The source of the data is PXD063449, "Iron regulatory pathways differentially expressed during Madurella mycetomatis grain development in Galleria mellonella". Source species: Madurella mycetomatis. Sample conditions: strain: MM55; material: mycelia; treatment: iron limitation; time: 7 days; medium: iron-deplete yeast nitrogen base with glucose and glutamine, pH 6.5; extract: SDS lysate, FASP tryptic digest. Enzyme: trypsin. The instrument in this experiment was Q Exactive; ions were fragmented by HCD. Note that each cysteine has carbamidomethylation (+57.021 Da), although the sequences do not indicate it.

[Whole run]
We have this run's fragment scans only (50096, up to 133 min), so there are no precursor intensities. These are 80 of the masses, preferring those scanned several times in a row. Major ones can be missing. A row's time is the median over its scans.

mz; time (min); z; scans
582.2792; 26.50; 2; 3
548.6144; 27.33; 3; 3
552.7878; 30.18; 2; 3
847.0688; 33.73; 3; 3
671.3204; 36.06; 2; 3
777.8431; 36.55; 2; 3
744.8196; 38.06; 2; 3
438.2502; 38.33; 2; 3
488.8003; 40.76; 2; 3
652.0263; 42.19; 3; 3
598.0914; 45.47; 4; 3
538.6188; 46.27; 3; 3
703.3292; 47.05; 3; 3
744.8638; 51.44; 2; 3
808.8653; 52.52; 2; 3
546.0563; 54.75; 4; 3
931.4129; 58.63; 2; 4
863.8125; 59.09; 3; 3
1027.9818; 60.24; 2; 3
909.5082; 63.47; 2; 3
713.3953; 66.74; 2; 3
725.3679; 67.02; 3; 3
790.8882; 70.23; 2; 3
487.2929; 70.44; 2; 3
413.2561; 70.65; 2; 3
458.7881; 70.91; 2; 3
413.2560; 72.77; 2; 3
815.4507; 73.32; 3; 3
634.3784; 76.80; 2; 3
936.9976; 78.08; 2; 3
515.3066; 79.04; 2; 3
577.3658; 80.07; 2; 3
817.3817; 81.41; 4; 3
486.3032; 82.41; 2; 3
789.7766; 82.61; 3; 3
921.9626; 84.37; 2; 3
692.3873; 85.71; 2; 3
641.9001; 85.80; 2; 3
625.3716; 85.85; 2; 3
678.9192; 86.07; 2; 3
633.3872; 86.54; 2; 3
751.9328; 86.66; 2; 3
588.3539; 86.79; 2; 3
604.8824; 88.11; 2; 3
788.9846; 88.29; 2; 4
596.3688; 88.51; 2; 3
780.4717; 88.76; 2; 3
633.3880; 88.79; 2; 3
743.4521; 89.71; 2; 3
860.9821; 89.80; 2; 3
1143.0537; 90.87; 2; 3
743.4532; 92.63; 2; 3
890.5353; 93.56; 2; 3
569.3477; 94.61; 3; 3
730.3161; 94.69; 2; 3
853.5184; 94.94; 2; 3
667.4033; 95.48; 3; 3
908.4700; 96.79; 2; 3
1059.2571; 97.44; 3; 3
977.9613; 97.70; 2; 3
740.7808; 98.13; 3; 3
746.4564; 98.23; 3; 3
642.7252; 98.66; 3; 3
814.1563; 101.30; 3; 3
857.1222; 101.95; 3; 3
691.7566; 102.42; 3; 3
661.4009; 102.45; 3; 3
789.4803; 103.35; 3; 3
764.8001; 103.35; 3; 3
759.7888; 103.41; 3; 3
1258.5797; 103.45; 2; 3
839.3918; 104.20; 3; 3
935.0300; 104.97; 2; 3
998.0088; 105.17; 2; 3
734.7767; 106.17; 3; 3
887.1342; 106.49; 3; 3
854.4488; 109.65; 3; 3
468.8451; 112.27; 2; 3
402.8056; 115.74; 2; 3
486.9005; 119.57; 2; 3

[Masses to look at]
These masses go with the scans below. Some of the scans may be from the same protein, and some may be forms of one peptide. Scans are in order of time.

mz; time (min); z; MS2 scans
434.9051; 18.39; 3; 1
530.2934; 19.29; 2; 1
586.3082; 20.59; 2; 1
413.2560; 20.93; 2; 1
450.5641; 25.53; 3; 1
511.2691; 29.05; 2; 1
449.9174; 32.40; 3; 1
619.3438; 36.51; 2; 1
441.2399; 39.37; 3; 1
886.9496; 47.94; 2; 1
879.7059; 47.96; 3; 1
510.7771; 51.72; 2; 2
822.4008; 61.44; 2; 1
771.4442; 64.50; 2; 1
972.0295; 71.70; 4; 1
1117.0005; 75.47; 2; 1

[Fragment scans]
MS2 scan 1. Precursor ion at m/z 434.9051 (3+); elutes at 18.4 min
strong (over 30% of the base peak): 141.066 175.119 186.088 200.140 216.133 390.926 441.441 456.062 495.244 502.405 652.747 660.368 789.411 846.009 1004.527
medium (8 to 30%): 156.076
Match: ANISKEELRDK (confidence 90%)
Marked peaks:
- 660.368: y5
- 789.411: y6 +E
- 1004.527: y8 +SK
- 186.088: b2 +AN

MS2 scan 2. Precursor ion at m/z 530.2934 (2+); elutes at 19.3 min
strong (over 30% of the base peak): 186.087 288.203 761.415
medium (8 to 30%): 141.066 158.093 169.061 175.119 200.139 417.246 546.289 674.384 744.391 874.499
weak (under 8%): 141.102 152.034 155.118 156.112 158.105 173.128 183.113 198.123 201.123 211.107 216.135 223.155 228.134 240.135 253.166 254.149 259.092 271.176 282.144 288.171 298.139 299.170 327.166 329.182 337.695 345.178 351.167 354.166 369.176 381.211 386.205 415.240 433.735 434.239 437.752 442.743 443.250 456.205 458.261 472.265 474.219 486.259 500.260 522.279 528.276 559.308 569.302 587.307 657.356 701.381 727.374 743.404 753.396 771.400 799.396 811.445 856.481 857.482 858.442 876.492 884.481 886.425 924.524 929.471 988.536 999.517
Relative to scan 1, the neutral mass is about 243.12 Da lighter. Shared peaks include scan 1's b2. Moved by the same mass: that scan's y5 to 417.246 (y3 here), y6 to 546.289 (y4 here), y8 to 761.415 (y6 here).
Match: ANISKEELR (confidence 99%)
Marked peaks:
- 175.119: y1 +R
- 288.203: y2 +L
- 417.246: y3 +E
- 546.289: y4 +E
- 674.384: y5 +K
- 337.695: y5 2+
- 761.415: y6 +S
- 381.211: y6 2+
- 874.499: y7 +I
- 437.752: y7 2+
- 988.536: y8 +N
- 186.087: b2 +AN
- 299.170: b3 +I
- 386.205: b4 +S
- 528.276: y4-H2O
- 657.356: y5-NH3
- 329.182: y5-NH3 2+
- 743.404: y6-H2O
- 744.391: y6-NH3
- 856.481: y7-H2O
- 486.259: y8-NH3 2+
- 169.061: b2-NH3
- 282.144: b3-NH3
- 369.176: b4-NH3
- 158.093: a2
- 271.176: a3
- 173.128: internal IS-CO
- 183.113: internal IS-H2O
- 198.123: internal SK-H2O
- 200.139: internal NI-CO
- 201.123: internal IS
- 216.135: internal SK
- 228.134: internal NI
- 259.092: internal EE
- 327.166: internal SKE-H2O
- 345.178: internal SKE
- 458.261: internal ISKE
- 474.219: internal SKEE

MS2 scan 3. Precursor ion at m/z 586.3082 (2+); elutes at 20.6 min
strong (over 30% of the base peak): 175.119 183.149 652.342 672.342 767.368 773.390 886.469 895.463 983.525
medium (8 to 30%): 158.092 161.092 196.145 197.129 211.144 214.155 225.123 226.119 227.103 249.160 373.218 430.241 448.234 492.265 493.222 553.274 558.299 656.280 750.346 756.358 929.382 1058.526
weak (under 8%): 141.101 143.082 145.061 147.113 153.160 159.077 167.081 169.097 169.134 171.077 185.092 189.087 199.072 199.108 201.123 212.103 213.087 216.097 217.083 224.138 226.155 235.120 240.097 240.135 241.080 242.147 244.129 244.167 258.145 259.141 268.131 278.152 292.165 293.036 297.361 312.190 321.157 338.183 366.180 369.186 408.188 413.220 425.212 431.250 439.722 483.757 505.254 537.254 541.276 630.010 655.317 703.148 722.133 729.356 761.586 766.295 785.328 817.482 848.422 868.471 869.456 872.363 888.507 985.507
Match: TSPLTNQGPTR (confidence 99%)
Marked peaks:
- 175.119: y1 +R
- 373.218: y3 +PT
- 430.241: y4 +G
- 558.299: y5 +Q
- 672.342: y6 +N
- 773.390: y7 +T
- 886.469: y8 +L
- 983.525: y9 +P
- 492.265: y9 2+
- 189.087: b2 +TS
- 158.092: y1-NH3
- 259.141: y2-NH3
- 541.276: y5-NH3
- 655.317: y6-NH3
- 756.358: y7-NH3
- 868.471: y8-H2O
- 483.757: y9-NH3 2+
- 171.077: b2-H2O
- 268.131: b3-H2O
- 161.092: a2
- 258.145: a3
- 312.190: internal PLT

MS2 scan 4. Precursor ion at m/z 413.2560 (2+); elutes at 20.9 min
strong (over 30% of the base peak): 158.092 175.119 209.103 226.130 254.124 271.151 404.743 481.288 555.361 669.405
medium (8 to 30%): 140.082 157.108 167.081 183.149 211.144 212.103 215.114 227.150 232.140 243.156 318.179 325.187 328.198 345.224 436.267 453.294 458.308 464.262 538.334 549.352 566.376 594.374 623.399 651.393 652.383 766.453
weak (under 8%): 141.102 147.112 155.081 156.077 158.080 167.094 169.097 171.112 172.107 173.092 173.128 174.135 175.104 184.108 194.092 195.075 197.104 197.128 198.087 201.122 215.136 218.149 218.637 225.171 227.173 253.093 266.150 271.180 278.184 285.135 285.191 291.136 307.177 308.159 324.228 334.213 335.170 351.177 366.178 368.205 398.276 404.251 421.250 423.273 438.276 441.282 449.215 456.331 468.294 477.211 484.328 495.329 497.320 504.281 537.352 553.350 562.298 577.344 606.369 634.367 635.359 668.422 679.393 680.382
Match: RNPLLGR (confidence 99%)
Marked peaks:
- 175.119: y1 +R
- 232.140: y2 +G
- 345.224: y3 +L
- 458.308: y4 +L
- 555.361: y5 +P
- 278.184: y5 2+
- 669.405: y6 +N
- 271.151: b2 +RN
- 368.205: b3 +P
- 481.288: b4 +L
- 594.374: b5 +L
- 651.393: b6 +G
- 157.108: y1-H2O
- 158.092: y1-NH3
- 215.114: y2-NH3
- 328.198: y3-NH3
- 441.282: y4-NH3
- 538.334: y5-NH3
- 652.383: y6-NH3
- 254.124: b2-NH3
- 351.177: b3-NH3
- 464.262: b4-NH3
- 577.344: b5-NH3
- 634.367: b6-NH3
- 243.156: a2
- 453.294: a4
- 566.376: a5
- 623.399: a6
- 404.251: precursor-H2O 2+
- 404.743: precursor-NH3 2+
- 171.112: internal LG
- 183.149: internal PL-CO
- 184.108: internal NP-CO
- 211.144: internal PL
- 212.103: internal NP
- 227.173: internal LL
- 324.228: internal PLL
- 325.187: internal NPL

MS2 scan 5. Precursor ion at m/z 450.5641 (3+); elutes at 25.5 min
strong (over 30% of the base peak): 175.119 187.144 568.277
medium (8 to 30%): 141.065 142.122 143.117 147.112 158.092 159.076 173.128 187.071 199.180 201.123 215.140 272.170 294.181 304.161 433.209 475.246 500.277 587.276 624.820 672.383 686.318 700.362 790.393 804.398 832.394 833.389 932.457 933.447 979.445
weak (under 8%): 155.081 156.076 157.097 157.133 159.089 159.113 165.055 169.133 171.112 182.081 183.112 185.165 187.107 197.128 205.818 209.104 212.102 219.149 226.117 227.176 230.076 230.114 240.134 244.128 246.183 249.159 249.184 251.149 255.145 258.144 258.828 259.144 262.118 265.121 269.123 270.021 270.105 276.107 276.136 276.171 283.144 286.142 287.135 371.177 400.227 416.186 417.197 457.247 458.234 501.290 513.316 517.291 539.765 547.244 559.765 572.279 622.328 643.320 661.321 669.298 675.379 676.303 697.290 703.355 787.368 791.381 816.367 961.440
Match: TLGEVFNREER (confidence 99%)
Marked peaks:
- 175.119: y1 +R
- 304.161: y2 +E
- 433.209: y3 +E
- 703.355: y5 +NR
- 475.246: y7 2+ +VF
- 539.765: y8 2+ +E
- 568.277: y9 2+ +G
- 624.820: y10 2+ +L
- 215.140: b2 +TL
- 500.277: b5 +GEV
- 158.092: y1-NH3
- 287.135: y2-NH3
- 572.279: y4-NH3
- 686.318: y5-NH3
- 832.394: y6-H2O
- 833.389: y6-NH3
- 417.197: y6-NH3 2+
- 932.457: y7-NH3
- 559.765: y9-NH3 2+
- 197.128: b2-H2O
- 187.144: a2
- 143.117: internal LG-CO
- 159.076: internal GE-CO
- 171.112: internal LG
- 187.071: internal GE
- 262.118: internal FN
- 286.142: internal GEV
- 517.291: internal VFNR

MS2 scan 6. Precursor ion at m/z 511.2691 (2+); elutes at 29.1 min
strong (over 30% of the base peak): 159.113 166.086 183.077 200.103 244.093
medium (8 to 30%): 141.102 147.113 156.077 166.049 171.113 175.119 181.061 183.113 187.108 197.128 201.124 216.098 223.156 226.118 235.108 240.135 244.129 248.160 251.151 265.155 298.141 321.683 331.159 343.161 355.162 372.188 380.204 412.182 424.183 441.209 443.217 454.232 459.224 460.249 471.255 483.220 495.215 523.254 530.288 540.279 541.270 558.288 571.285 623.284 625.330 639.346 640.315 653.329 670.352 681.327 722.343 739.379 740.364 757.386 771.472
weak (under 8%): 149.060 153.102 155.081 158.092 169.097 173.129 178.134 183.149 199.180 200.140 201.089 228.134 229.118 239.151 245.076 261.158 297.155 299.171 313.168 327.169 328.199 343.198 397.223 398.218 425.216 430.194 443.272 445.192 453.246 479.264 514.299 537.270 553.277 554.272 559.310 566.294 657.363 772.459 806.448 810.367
Match: AQKDQVSVF (confidence 99%)
Marked peaks:
- 166.086: y1 +F
- 265.155: y2 +V
- 200.103: b2 +AQ
- 328.199: b3 +K
- 571.285: b5 +DQ
- 670.352: b6 +V
- 757.386: b7 +S
- 183.077: b2-NH3
- 425.216: b4-H2O
- 553.277: b5-H2O
- 653.329: b6-NH3
- 327.169: b6-NH3 2+
- 739.379: b7-H2O
- 740.364: b7-NH3
- 343.161: internal DQV
- 372.188: internal QKD
- 430.194: internal DQVS
- 471.255: internal KDQV

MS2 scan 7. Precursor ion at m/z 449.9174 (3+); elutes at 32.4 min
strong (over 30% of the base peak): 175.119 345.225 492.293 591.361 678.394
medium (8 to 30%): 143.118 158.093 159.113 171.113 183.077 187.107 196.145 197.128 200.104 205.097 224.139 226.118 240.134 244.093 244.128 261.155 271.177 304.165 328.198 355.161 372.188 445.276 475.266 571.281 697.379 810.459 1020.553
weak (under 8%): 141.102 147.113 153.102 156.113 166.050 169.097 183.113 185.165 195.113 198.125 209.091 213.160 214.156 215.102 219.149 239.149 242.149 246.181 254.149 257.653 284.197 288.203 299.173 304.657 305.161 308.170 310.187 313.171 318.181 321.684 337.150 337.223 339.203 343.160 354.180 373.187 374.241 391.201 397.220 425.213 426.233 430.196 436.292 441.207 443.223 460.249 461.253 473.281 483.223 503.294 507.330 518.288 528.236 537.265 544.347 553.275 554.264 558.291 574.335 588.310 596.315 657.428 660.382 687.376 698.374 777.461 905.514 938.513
Against scan 6, the neutral mass is about 326.21 Da heavier. Shared peaks include scan 6's b2, b3 and b5. Shifted by that mass: that scan's y1 to 492.293 (y4 here), y2 to 591.361 (y5 here).
Match: AQKDQVSVFGLR (confidence 99%)
Marked peaks:
- 175.119: y1 +R
- 288.203: y2 +L
- 345.225: y3 +G
- 492.293: y4 +F
- 591.361: y5 +V
- 678.394: y6 +S
- 777.461: y7 +V
- 905.514: y8 +Q
- 1020.553: y9 +D
- 200.104: b2 +AQ
- 328.198: b3 +K
- 443.223: b4 +D
- 571.281: b5 +Q
- 158.093: y1-NH3
- 271.177: y2-NH3
- 475.266: y4-NH3
- 574.335: y5-NH3
- 660.382: y6-H2O
- 183.077: b2-NH3
- 310.187: b3-H2O
- 425.213: b4-H2O
- 553.275: b5-H2O
- 143.118: internal GL-CO
- 159.113: internal VS-CO
- 169.097: internal VS-H2O
- 171.113: internal GL
- 187.107: internal VS
- 205.097: internal FG
- 244.093: internal DQ
- 244.128: internal KD
- 304.165: internal VFG
- 318.181: internal FGL
- 343.160: internal DQV
- 372.188: internal QKD
- 430.196: internal DQVS
Probably mixed in: QLIVAINK/2 at m/z 449.79, with y1 147.113, b2 242.149, y2 261.155, y3 374.241, y4 445.276, y5 544.347, y6 657.428

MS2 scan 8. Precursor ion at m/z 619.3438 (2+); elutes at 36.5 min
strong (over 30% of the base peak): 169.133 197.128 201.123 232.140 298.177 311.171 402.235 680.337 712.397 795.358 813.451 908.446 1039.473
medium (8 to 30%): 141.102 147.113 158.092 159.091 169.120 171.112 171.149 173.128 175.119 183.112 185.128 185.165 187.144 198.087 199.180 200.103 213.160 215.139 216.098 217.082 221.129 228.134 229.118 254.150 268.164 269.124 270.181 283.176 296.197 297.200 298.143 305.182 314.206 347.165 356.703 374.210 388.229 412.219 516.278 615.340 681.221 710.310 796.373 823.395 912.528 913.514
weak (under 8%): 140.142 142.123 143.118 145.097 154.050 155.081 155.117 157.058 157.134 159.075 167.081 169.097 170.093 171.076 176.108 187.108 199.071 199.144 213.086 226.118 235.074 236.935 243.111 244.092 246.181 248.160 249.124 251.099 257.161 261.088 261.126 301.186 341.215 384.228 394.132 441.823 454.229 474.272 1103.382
Match: DLPVTPVNPGTK (confidence 99%)
Marked peaks:
- 147.113: y1 +K
- 248.160: y2 +T
- 305.182: y3 +G
- 402.235: y4 +P
- 516.278: y5 +N
- 615.340: y6 +V
- 712.397: y7 +P
- 356.703: y7 2+
- 813.451: y8 +T
- 912.528: y9 +V
- 229.118: b2 +DL
- 384.228: y4-H2O
- 201.123: a2
- 298.177: a3
- 269.124: internal NPG
- 311.171: internal PVN
- 412.219: internal TPVN
Probably mixed in: GGTIIDYEGGVR/2 at m/z 618.82, with y1 175.119, b3 216.098, y4 388.229, y6 680.337, y7 795.358, y8 908.446

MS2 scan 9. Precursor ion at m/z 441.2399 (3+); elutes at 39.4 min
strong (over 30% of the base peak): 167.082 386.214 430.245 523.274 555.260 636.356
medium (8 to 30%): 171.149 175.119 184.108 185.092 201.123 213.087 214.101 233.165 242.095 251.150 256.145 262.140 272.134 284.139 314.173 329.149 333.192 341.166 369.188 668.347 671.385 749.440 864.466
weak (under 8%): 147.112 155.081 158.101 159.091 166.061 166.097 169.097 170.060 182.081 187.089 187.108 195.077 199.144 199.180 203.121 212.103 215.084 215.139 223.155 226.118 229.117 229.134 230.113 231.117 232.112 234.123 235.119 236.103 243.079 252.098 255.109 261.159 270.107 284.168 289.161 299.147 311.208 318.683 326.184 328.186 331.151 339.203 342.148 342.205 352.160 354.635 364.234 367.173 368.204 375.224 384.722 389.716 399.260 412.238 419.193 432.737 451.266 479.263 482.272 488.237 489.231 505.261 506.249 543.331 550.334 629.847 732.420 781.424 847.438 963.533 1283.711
Match: QMVVDILHPNR (confidence 99%)
Marked peaks:
- 175.119: y1 +R
- 289.161: y2 +N
- 386.214: y3 +P
- 523.274: y4 +H
- 262.140: y4 2+
- 636.356: y5 +L
- 318.683: y5 2+
- 749.440: y6 +I
- 375.224: y6 2+
- 864.466: y7 +D
- 432.737: y7 2+
- 963.533: y8 +V
- 482.272: y8 2+
- 272.134: y2-NH3
- 368.204: y3-H2O
- 369.188: y3-NH3
- 505.261: y4-H2O
- 506.249: y4-NH3
- 732.420: y6-NH3
- 847.438: y7-NH3
- 242.095: b2-H2O
- 243.079: b2-NH3
- 341.166: b3-H2O
- 342.148: b3-NH3
- 555.260: b5-H2O
- 668.347: b6-H2O
- 781.424: b7-H2O
- 232.112: a2
- 171.149: internal VV-CO
- 184.108: internal PN-CO
- 199.144: internal VV
- 201.123: internal DI-CO
- 203.121: internal MV-CO
- 212.103: internal PN
- 223.155: internal LH-CO
- 229.117: internal DI
- 231.117: internal MV
- 235.119: internal HP
- 251.150: internal LH
- 314.173: internal VVD
- 328.186: internal VDI
- 364.234: internal ILH
- 479.263: internal DILH
Probably mixed in: DPGAIPWK/2 at m/z 442.24, with y1 147.112, b2 213.087, b3 270.107, y2 333.192, y3 430.245, y4 543.331, y6 671.385

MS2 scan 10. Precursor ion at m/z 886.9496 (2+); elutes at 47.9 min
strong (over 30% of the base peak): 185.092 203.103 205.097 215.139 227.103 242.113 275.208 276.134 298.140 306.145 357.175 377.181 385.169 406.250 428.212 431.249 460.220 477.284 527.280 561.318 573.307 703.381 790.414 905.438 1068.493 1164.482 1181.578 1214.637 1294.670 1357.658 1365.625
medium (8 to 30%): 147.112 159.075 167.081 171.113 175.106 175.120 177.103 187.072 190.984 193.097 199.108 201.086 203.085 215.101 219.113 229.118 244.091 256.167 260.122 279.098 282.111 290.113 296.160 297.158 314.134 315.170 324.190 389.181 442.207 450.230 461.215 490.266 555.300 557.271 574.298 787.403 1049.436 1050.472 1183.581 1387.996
Match: TTGFALIYDSPEAMKK at M+1 (confidence 99%)
Marked peaks:
- 147.112: y1 +K
- 275.208: y2 +K
- 406.250: y3 +M
- 477.284: y4 +A
- 703.381: y6 +PE
- 790.414: y7 +S
- 905.438: y8 +D
- 1068.493: y9 +Y
- 1181.578: y10 +I
- 1294.670: y11 +L
- 203.103: b2 +TT
- 260.122: b3 +G
- 1050.472: y9-H2O
- 185.092: b2-H2O
- 242.113: b3-H2O
- 389.181: b4-H2O
- 460.220: b5-H2O
- 573.307: b6-H2O
- 175.106: a2
- 276.134: internal GFA
- 298.140: internal PEA
- 306.145: internal TGF
- 314.134: internal SPE
- 377.181: internal TGFA
- 385.169: internal SPEA
- 557.271: internal PEAMK

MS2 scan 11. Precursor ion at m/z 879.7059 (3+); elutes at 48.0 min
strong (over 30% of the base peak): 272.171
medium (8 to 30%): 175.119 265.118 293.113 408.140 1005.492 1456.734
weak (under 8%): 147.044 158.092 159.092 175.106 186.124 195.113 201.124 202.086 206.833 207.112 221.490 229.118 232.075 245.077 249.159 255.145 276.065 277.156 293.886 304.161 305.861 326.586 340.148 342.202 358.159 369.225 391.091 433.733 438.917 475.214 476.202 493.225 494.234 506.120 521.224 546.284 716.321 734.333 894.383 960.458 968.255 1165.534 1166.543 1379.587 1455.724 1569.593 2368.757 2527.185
Match: YEDILYACDDDVCPEYTKDPR (confidence 90%)
Marked peaks:
- 175.119: y1 +R
- 272.171: y2 +P
- 1005.492: y8
- 1165.534: y9 +C
- 293.113: b2 +YE
- 408.140: b3 +D
- 521.224: b4 +I
- 158.092: y1-NH3
- 255.145: y2-NH3
- 265.118: a2
- 201.124: internal DI-CO
- 229.118: internal DI
- 232.075: internal AC
- 245.077: internal ED
- 249.159: internal LY-CO
- 276.065: internal CD
- 277.156: internal LY
- 340.148: internal EDI-H2O
- 342.202: internal DIL
- 358.159: internal EDI
- 391.091: internal CDD
- 506.120: internal CDDD
- 734.333: internal PEYTKD
- 1166.543: y9 13C

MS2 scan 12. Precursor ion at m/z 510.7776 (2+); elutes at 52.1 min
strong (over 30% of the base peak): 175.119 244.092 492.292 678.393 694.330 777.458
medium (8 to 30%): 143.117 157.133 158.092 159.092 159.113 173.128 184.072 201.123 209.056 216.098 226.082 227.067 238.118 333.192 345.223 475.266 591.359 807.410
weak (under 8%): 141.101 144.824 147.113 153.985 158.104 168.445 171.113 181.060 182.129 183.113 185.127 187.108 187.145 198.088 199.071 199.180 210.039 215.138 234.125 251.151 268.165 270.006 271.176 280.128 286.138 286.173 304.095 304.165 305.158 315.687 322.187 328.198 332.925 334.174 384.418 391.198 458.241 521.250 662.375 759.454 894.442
Compared with scan 7, the neutral mass is about 327.19 Da lighter. Shared peaks include scan 7's y1, y3, y4, y5, y6 and y7. Moved by the same mass: that scan's b5 to 244.092 (b2 here).
Match: DQVSVFGLR (confidence 99%)
Marked peaks:
- 175.119: y1 +R
- 345.223: y3 +GL
- 492.292: y4 +F
- 591.359: y5 +V
- 678.393: y6 +S
- 777.458: y7 +V
- 244.092: b2 +DQ
- 158.092: y1-NH3
- 271.176: y2-NH3
- 328.198: y3-NH3
- 475.266: y4-NH3
- 759.454: y7-H2O
- 226.082: b2-H2O
- 227.067: b2-NH3
- 216.098: a2
- 143.117: internal GL-CO
- 159.113: internal VS-CO
- 171.113: internal GL
- 187.108: internal VS
- 268.165: internal VSV-H2O
- 286.173: internal VSV
- 304.165: internal VFG
- 334.174: internal SVF
- 391.198: internal SVFG

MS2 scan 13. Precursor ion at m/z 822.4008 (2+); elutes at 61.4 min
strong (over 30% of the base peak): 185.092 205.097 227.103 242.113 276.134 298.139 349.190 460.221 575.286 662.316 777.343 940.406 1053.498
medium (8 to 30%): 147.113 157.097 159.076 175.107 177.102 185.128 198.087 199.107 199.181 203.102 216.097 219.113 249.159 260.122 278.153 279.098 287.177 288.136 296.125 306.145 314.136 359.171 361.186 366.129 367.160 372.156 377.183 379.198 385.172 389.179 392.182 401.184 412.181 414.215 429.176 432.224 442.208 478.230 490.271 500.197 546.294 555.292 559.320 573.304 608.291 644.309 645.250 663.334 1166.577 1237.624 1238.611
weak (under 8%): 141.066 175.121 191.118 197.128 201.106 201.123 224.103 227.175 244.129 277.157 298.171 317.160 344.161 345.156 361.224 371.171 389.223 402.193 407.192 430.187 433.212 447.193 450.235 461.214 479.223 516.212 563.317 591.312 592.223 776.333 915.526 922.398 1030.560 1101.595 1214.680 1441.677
Match: TTGFALIYDSPEAMK (confidence 99%)
Marked peaks:
- 147.113: y1 +K
- 278.153: y2 +M
- 349.190: y3 +A
- 575.286: y5 +PE
- 662.316: y6 +S
- 777.343: y7 +D
- 389.179: y7 2+
- 940.406: y8 +Y
- 1053.498: y9 +I
- 203.102: b2 +TT
- 260.122: b3 +G
- 407.192: b4 +F
- 478.230: b5 +A
- 591.312: b6 +L
- 1166.577: b11
- 644.309: y6-H2O
- 922.398: y8-H2O
- 185.092: b2-H2O
- 242.113: b3-H2O
- 460.221: b5-H2O
- 573.304: b6-H2O
- 175.107: a2
- 379.198: a4
- 450.235: a5
- 563.317: a6
- 141.066: internal TG-H2O
- 159.076: internal TG
- 177.102: internal GF-CO
- 185.128: internal AL
- 191.118: internal FA-CO
- 199.107: internal PE-CO
- 199.181: internal LI-CO
- 205.097: internal GF
- 219.113: internal FA
- 227.103: internal PE
- 227.175: internal LI
- 276.134: internal GFA
- 279.098: internal YD
- 288.136: internal TGF-H2O
- 296.125: internal SPE-H2O
- 298.139: internal PEA
- 306.145: internal TGF
- 314.136: internal SPE
- 366.129: internal YDS
- 377.183: internal TGFA
- 385.172: internal SPEA
- 392.182: internal IYD

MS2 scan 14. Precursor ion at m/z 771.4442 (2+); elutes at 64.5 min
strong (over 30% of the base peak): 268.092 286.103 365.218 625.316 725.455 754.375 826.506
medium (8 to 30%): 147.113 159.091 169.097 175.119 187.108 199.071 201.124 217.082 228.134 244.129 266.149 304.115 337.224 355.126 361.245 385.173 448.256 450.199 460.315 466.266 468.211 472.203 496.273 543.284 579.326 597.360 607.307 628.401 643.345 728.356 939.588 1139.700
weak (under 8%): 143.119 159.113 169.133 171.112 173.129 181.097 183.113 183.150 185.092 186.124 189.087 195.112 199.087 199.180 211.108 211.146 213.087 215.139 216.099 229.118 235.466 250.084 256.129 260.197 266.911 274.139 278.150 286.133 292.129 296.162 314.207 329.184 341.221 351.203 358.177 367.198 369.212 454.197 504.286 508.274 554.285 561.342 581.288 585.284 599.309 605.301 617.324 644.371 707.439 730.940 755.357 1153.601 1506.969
Match: DTSVSIITPPAVTLK (confidence 99%)
Marked peaks:
- 147.113: y1 +K
- 260.197: y2 +L
- 361.245: y3 +T
- 460.315: y4 +V
- 628.401: y6 +PA
- 725.455: y7 +P
- 826.506: y8 +T
- 939.588: y9 +I
- 1139.700: y11 +SI
- 217.082: b2 +DT
- 304.115: b3 +S
- 707.439: y7-H2O
- 199.071: b2-H2O
- 286.103: b3-H2O
- 385.173: b4-H2O
- 472.203: b5-H2O
- 585.284: b6-H2O
- 189.087: a2
- 256.129: internal SVS-H2O
- 266.149: internal PPA
- 274.139: internal SVS
- 278.150: internal TPP-H2O
- 296.162: internal TPP
- 314.207: internal SII
- 365.218: internal PPAV
- 367.198: internal TPPA
- 369.212: internal PAVT
- 466.266: internal PPAVT

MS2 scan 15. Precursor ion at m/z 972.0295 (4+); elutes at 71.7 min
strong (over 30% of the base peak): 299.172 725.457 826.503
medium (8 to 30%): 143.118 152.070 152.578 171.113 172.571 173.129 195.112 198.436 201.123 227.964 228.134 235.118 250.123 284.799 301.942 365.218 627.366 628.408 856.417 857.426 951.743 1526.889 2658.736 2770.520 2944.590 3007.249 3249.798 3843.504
Match: AVQVGDVEHPTIASLSQLENPRDTSVSIITPPAVTLK at M+2 (confidence 60%); another sequence or form (confidence 40%)
Marked peaks:
- 628.408: y6
- 725.457: y7 +P
- 826.503: y8 +T
- 171.113: b2 +AV
- 299.172: b3 +Q
- 143.118: a2
- 365.218: internal PPAV

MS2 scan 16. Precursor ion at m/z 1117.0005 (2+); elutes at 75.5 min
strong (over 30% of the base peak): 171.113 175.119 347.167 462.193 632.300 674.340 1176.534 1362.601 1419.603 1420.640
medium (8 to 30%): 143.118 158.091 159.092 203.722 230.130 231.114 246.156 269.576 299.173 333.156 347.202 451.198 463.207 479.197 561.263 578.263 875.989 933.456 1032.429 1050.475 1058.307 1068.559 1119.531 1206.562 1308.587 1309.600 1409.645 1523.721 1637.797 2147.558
Match: AVVAGDGGWGGEGWCVLVDGDR at M+1 (confidence 90%)
Marked peaks:
- 175.119: y1 +R
- 347.167: y3 +GD
- 462.193: y4 +D
- 561.263: y5 +V
- 674.340: y6 +L
- 933.456: y8 +CV
- 1119.531: y9 +W
- 1176.534: y10 +G
- 1362.601: y12 +GE
- 171.113: b2 +AV
- 158.091: y1-NH3
- 143.118: a2
- 159.092: W immonium

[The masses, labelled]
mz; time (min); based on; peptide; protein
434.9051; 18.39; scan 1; ANISKEELRDK; 40S ribosomal protein S24 (A0A175VS21)
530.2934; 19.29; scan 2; ANISKEELR; 40S ribosomal protein S24 (A0A175VS21)
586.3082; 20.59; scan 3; TSPLTNQGPTR; Bile salt-activated lipase (A0A175W766)
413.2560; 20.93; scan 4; RNPLLGR; 40S ribosomal protein S24 (A0A175VS21)
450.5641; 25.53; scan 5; TLGEVFNREER; Bile salt-activated lipase (A0A175W766)
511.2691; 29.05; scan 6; AQKDQVSVF; 40S ribosomal protein S24 (A0A175VS21)
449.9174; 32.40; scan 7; AQKDQVSVFGLR; 40S ribosomal protein S24 (A0A175VS21)
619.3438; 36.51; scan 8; DLPVTPVNPGTK; Acetate--CoA ligase [ADP-forming] II subunit alpha (A0A175W1D3)
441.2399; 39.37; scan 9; QMVVDILHPNR; 40S ribosomal protein S24 (A0A175VS21)
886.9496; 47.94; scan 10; TTGFALIYDSPEAMKK at M+1; 40S ribosomal protein S24 (A0A175VS21)
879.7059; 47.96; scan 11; YEDILYACDDDVCPEYTKDPR; Bile salt-activated lipase (A0A175W766)
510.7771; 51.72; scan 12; DQVSVFGLR; 40S ribosomal protein S24 (A0A175VS21)
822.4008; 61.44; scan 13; TTGFALIYDSPEAMK; 40S ribosomal protein S24 (A0A175VS21)
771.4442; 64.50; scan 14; DTSVSIITPPAVTLK; Acetate--CoA ligase [ADP-forming] II subunit alpha (A0A175W1D3)
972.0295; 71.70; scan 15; AVQVGDVEHPTIASLSQLENPRDTSVSIITPPAVTLK at M+2 (uncertain); Acetate--CoA ligase [ADP-forming] II subunit alpha (A0A175W1D3), if the peptide is right
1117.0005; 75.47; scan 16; AVVAGDGGWGGEGWCVLVDGDR at M+1; Acetate--CoA ligase [ADP-forming] II subunit alpha (A0A175W1D3)

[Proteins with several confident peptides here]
- Scans 1, 2, 4, 6, 7, 9, 10, 12 and 13: 9 peptides of 40S ribosomal protein S24 (MMYC01_209690, A0A175VS21). These scans cover residues 17-23, 25-46, 53-64 and 72-87 of its 136 residues.
- Scans 3, 5 and 11: 3 peptides of Bile salt-activated lipase (MMYC01_203870, A0A175W766). These scans cover residues 99-109, 317-327 and 667-687 of its 752 residues.
- Scans 8, 14 and 16: 3 peptides of Acetate--CoA ligase [ADP-forming] II subunit alpha (MMYC01_204939, A0A175W1D3). These scans cover residues 41-52, 75-89 and 123-144 of its 152 residues. Scan 15 may belong here too.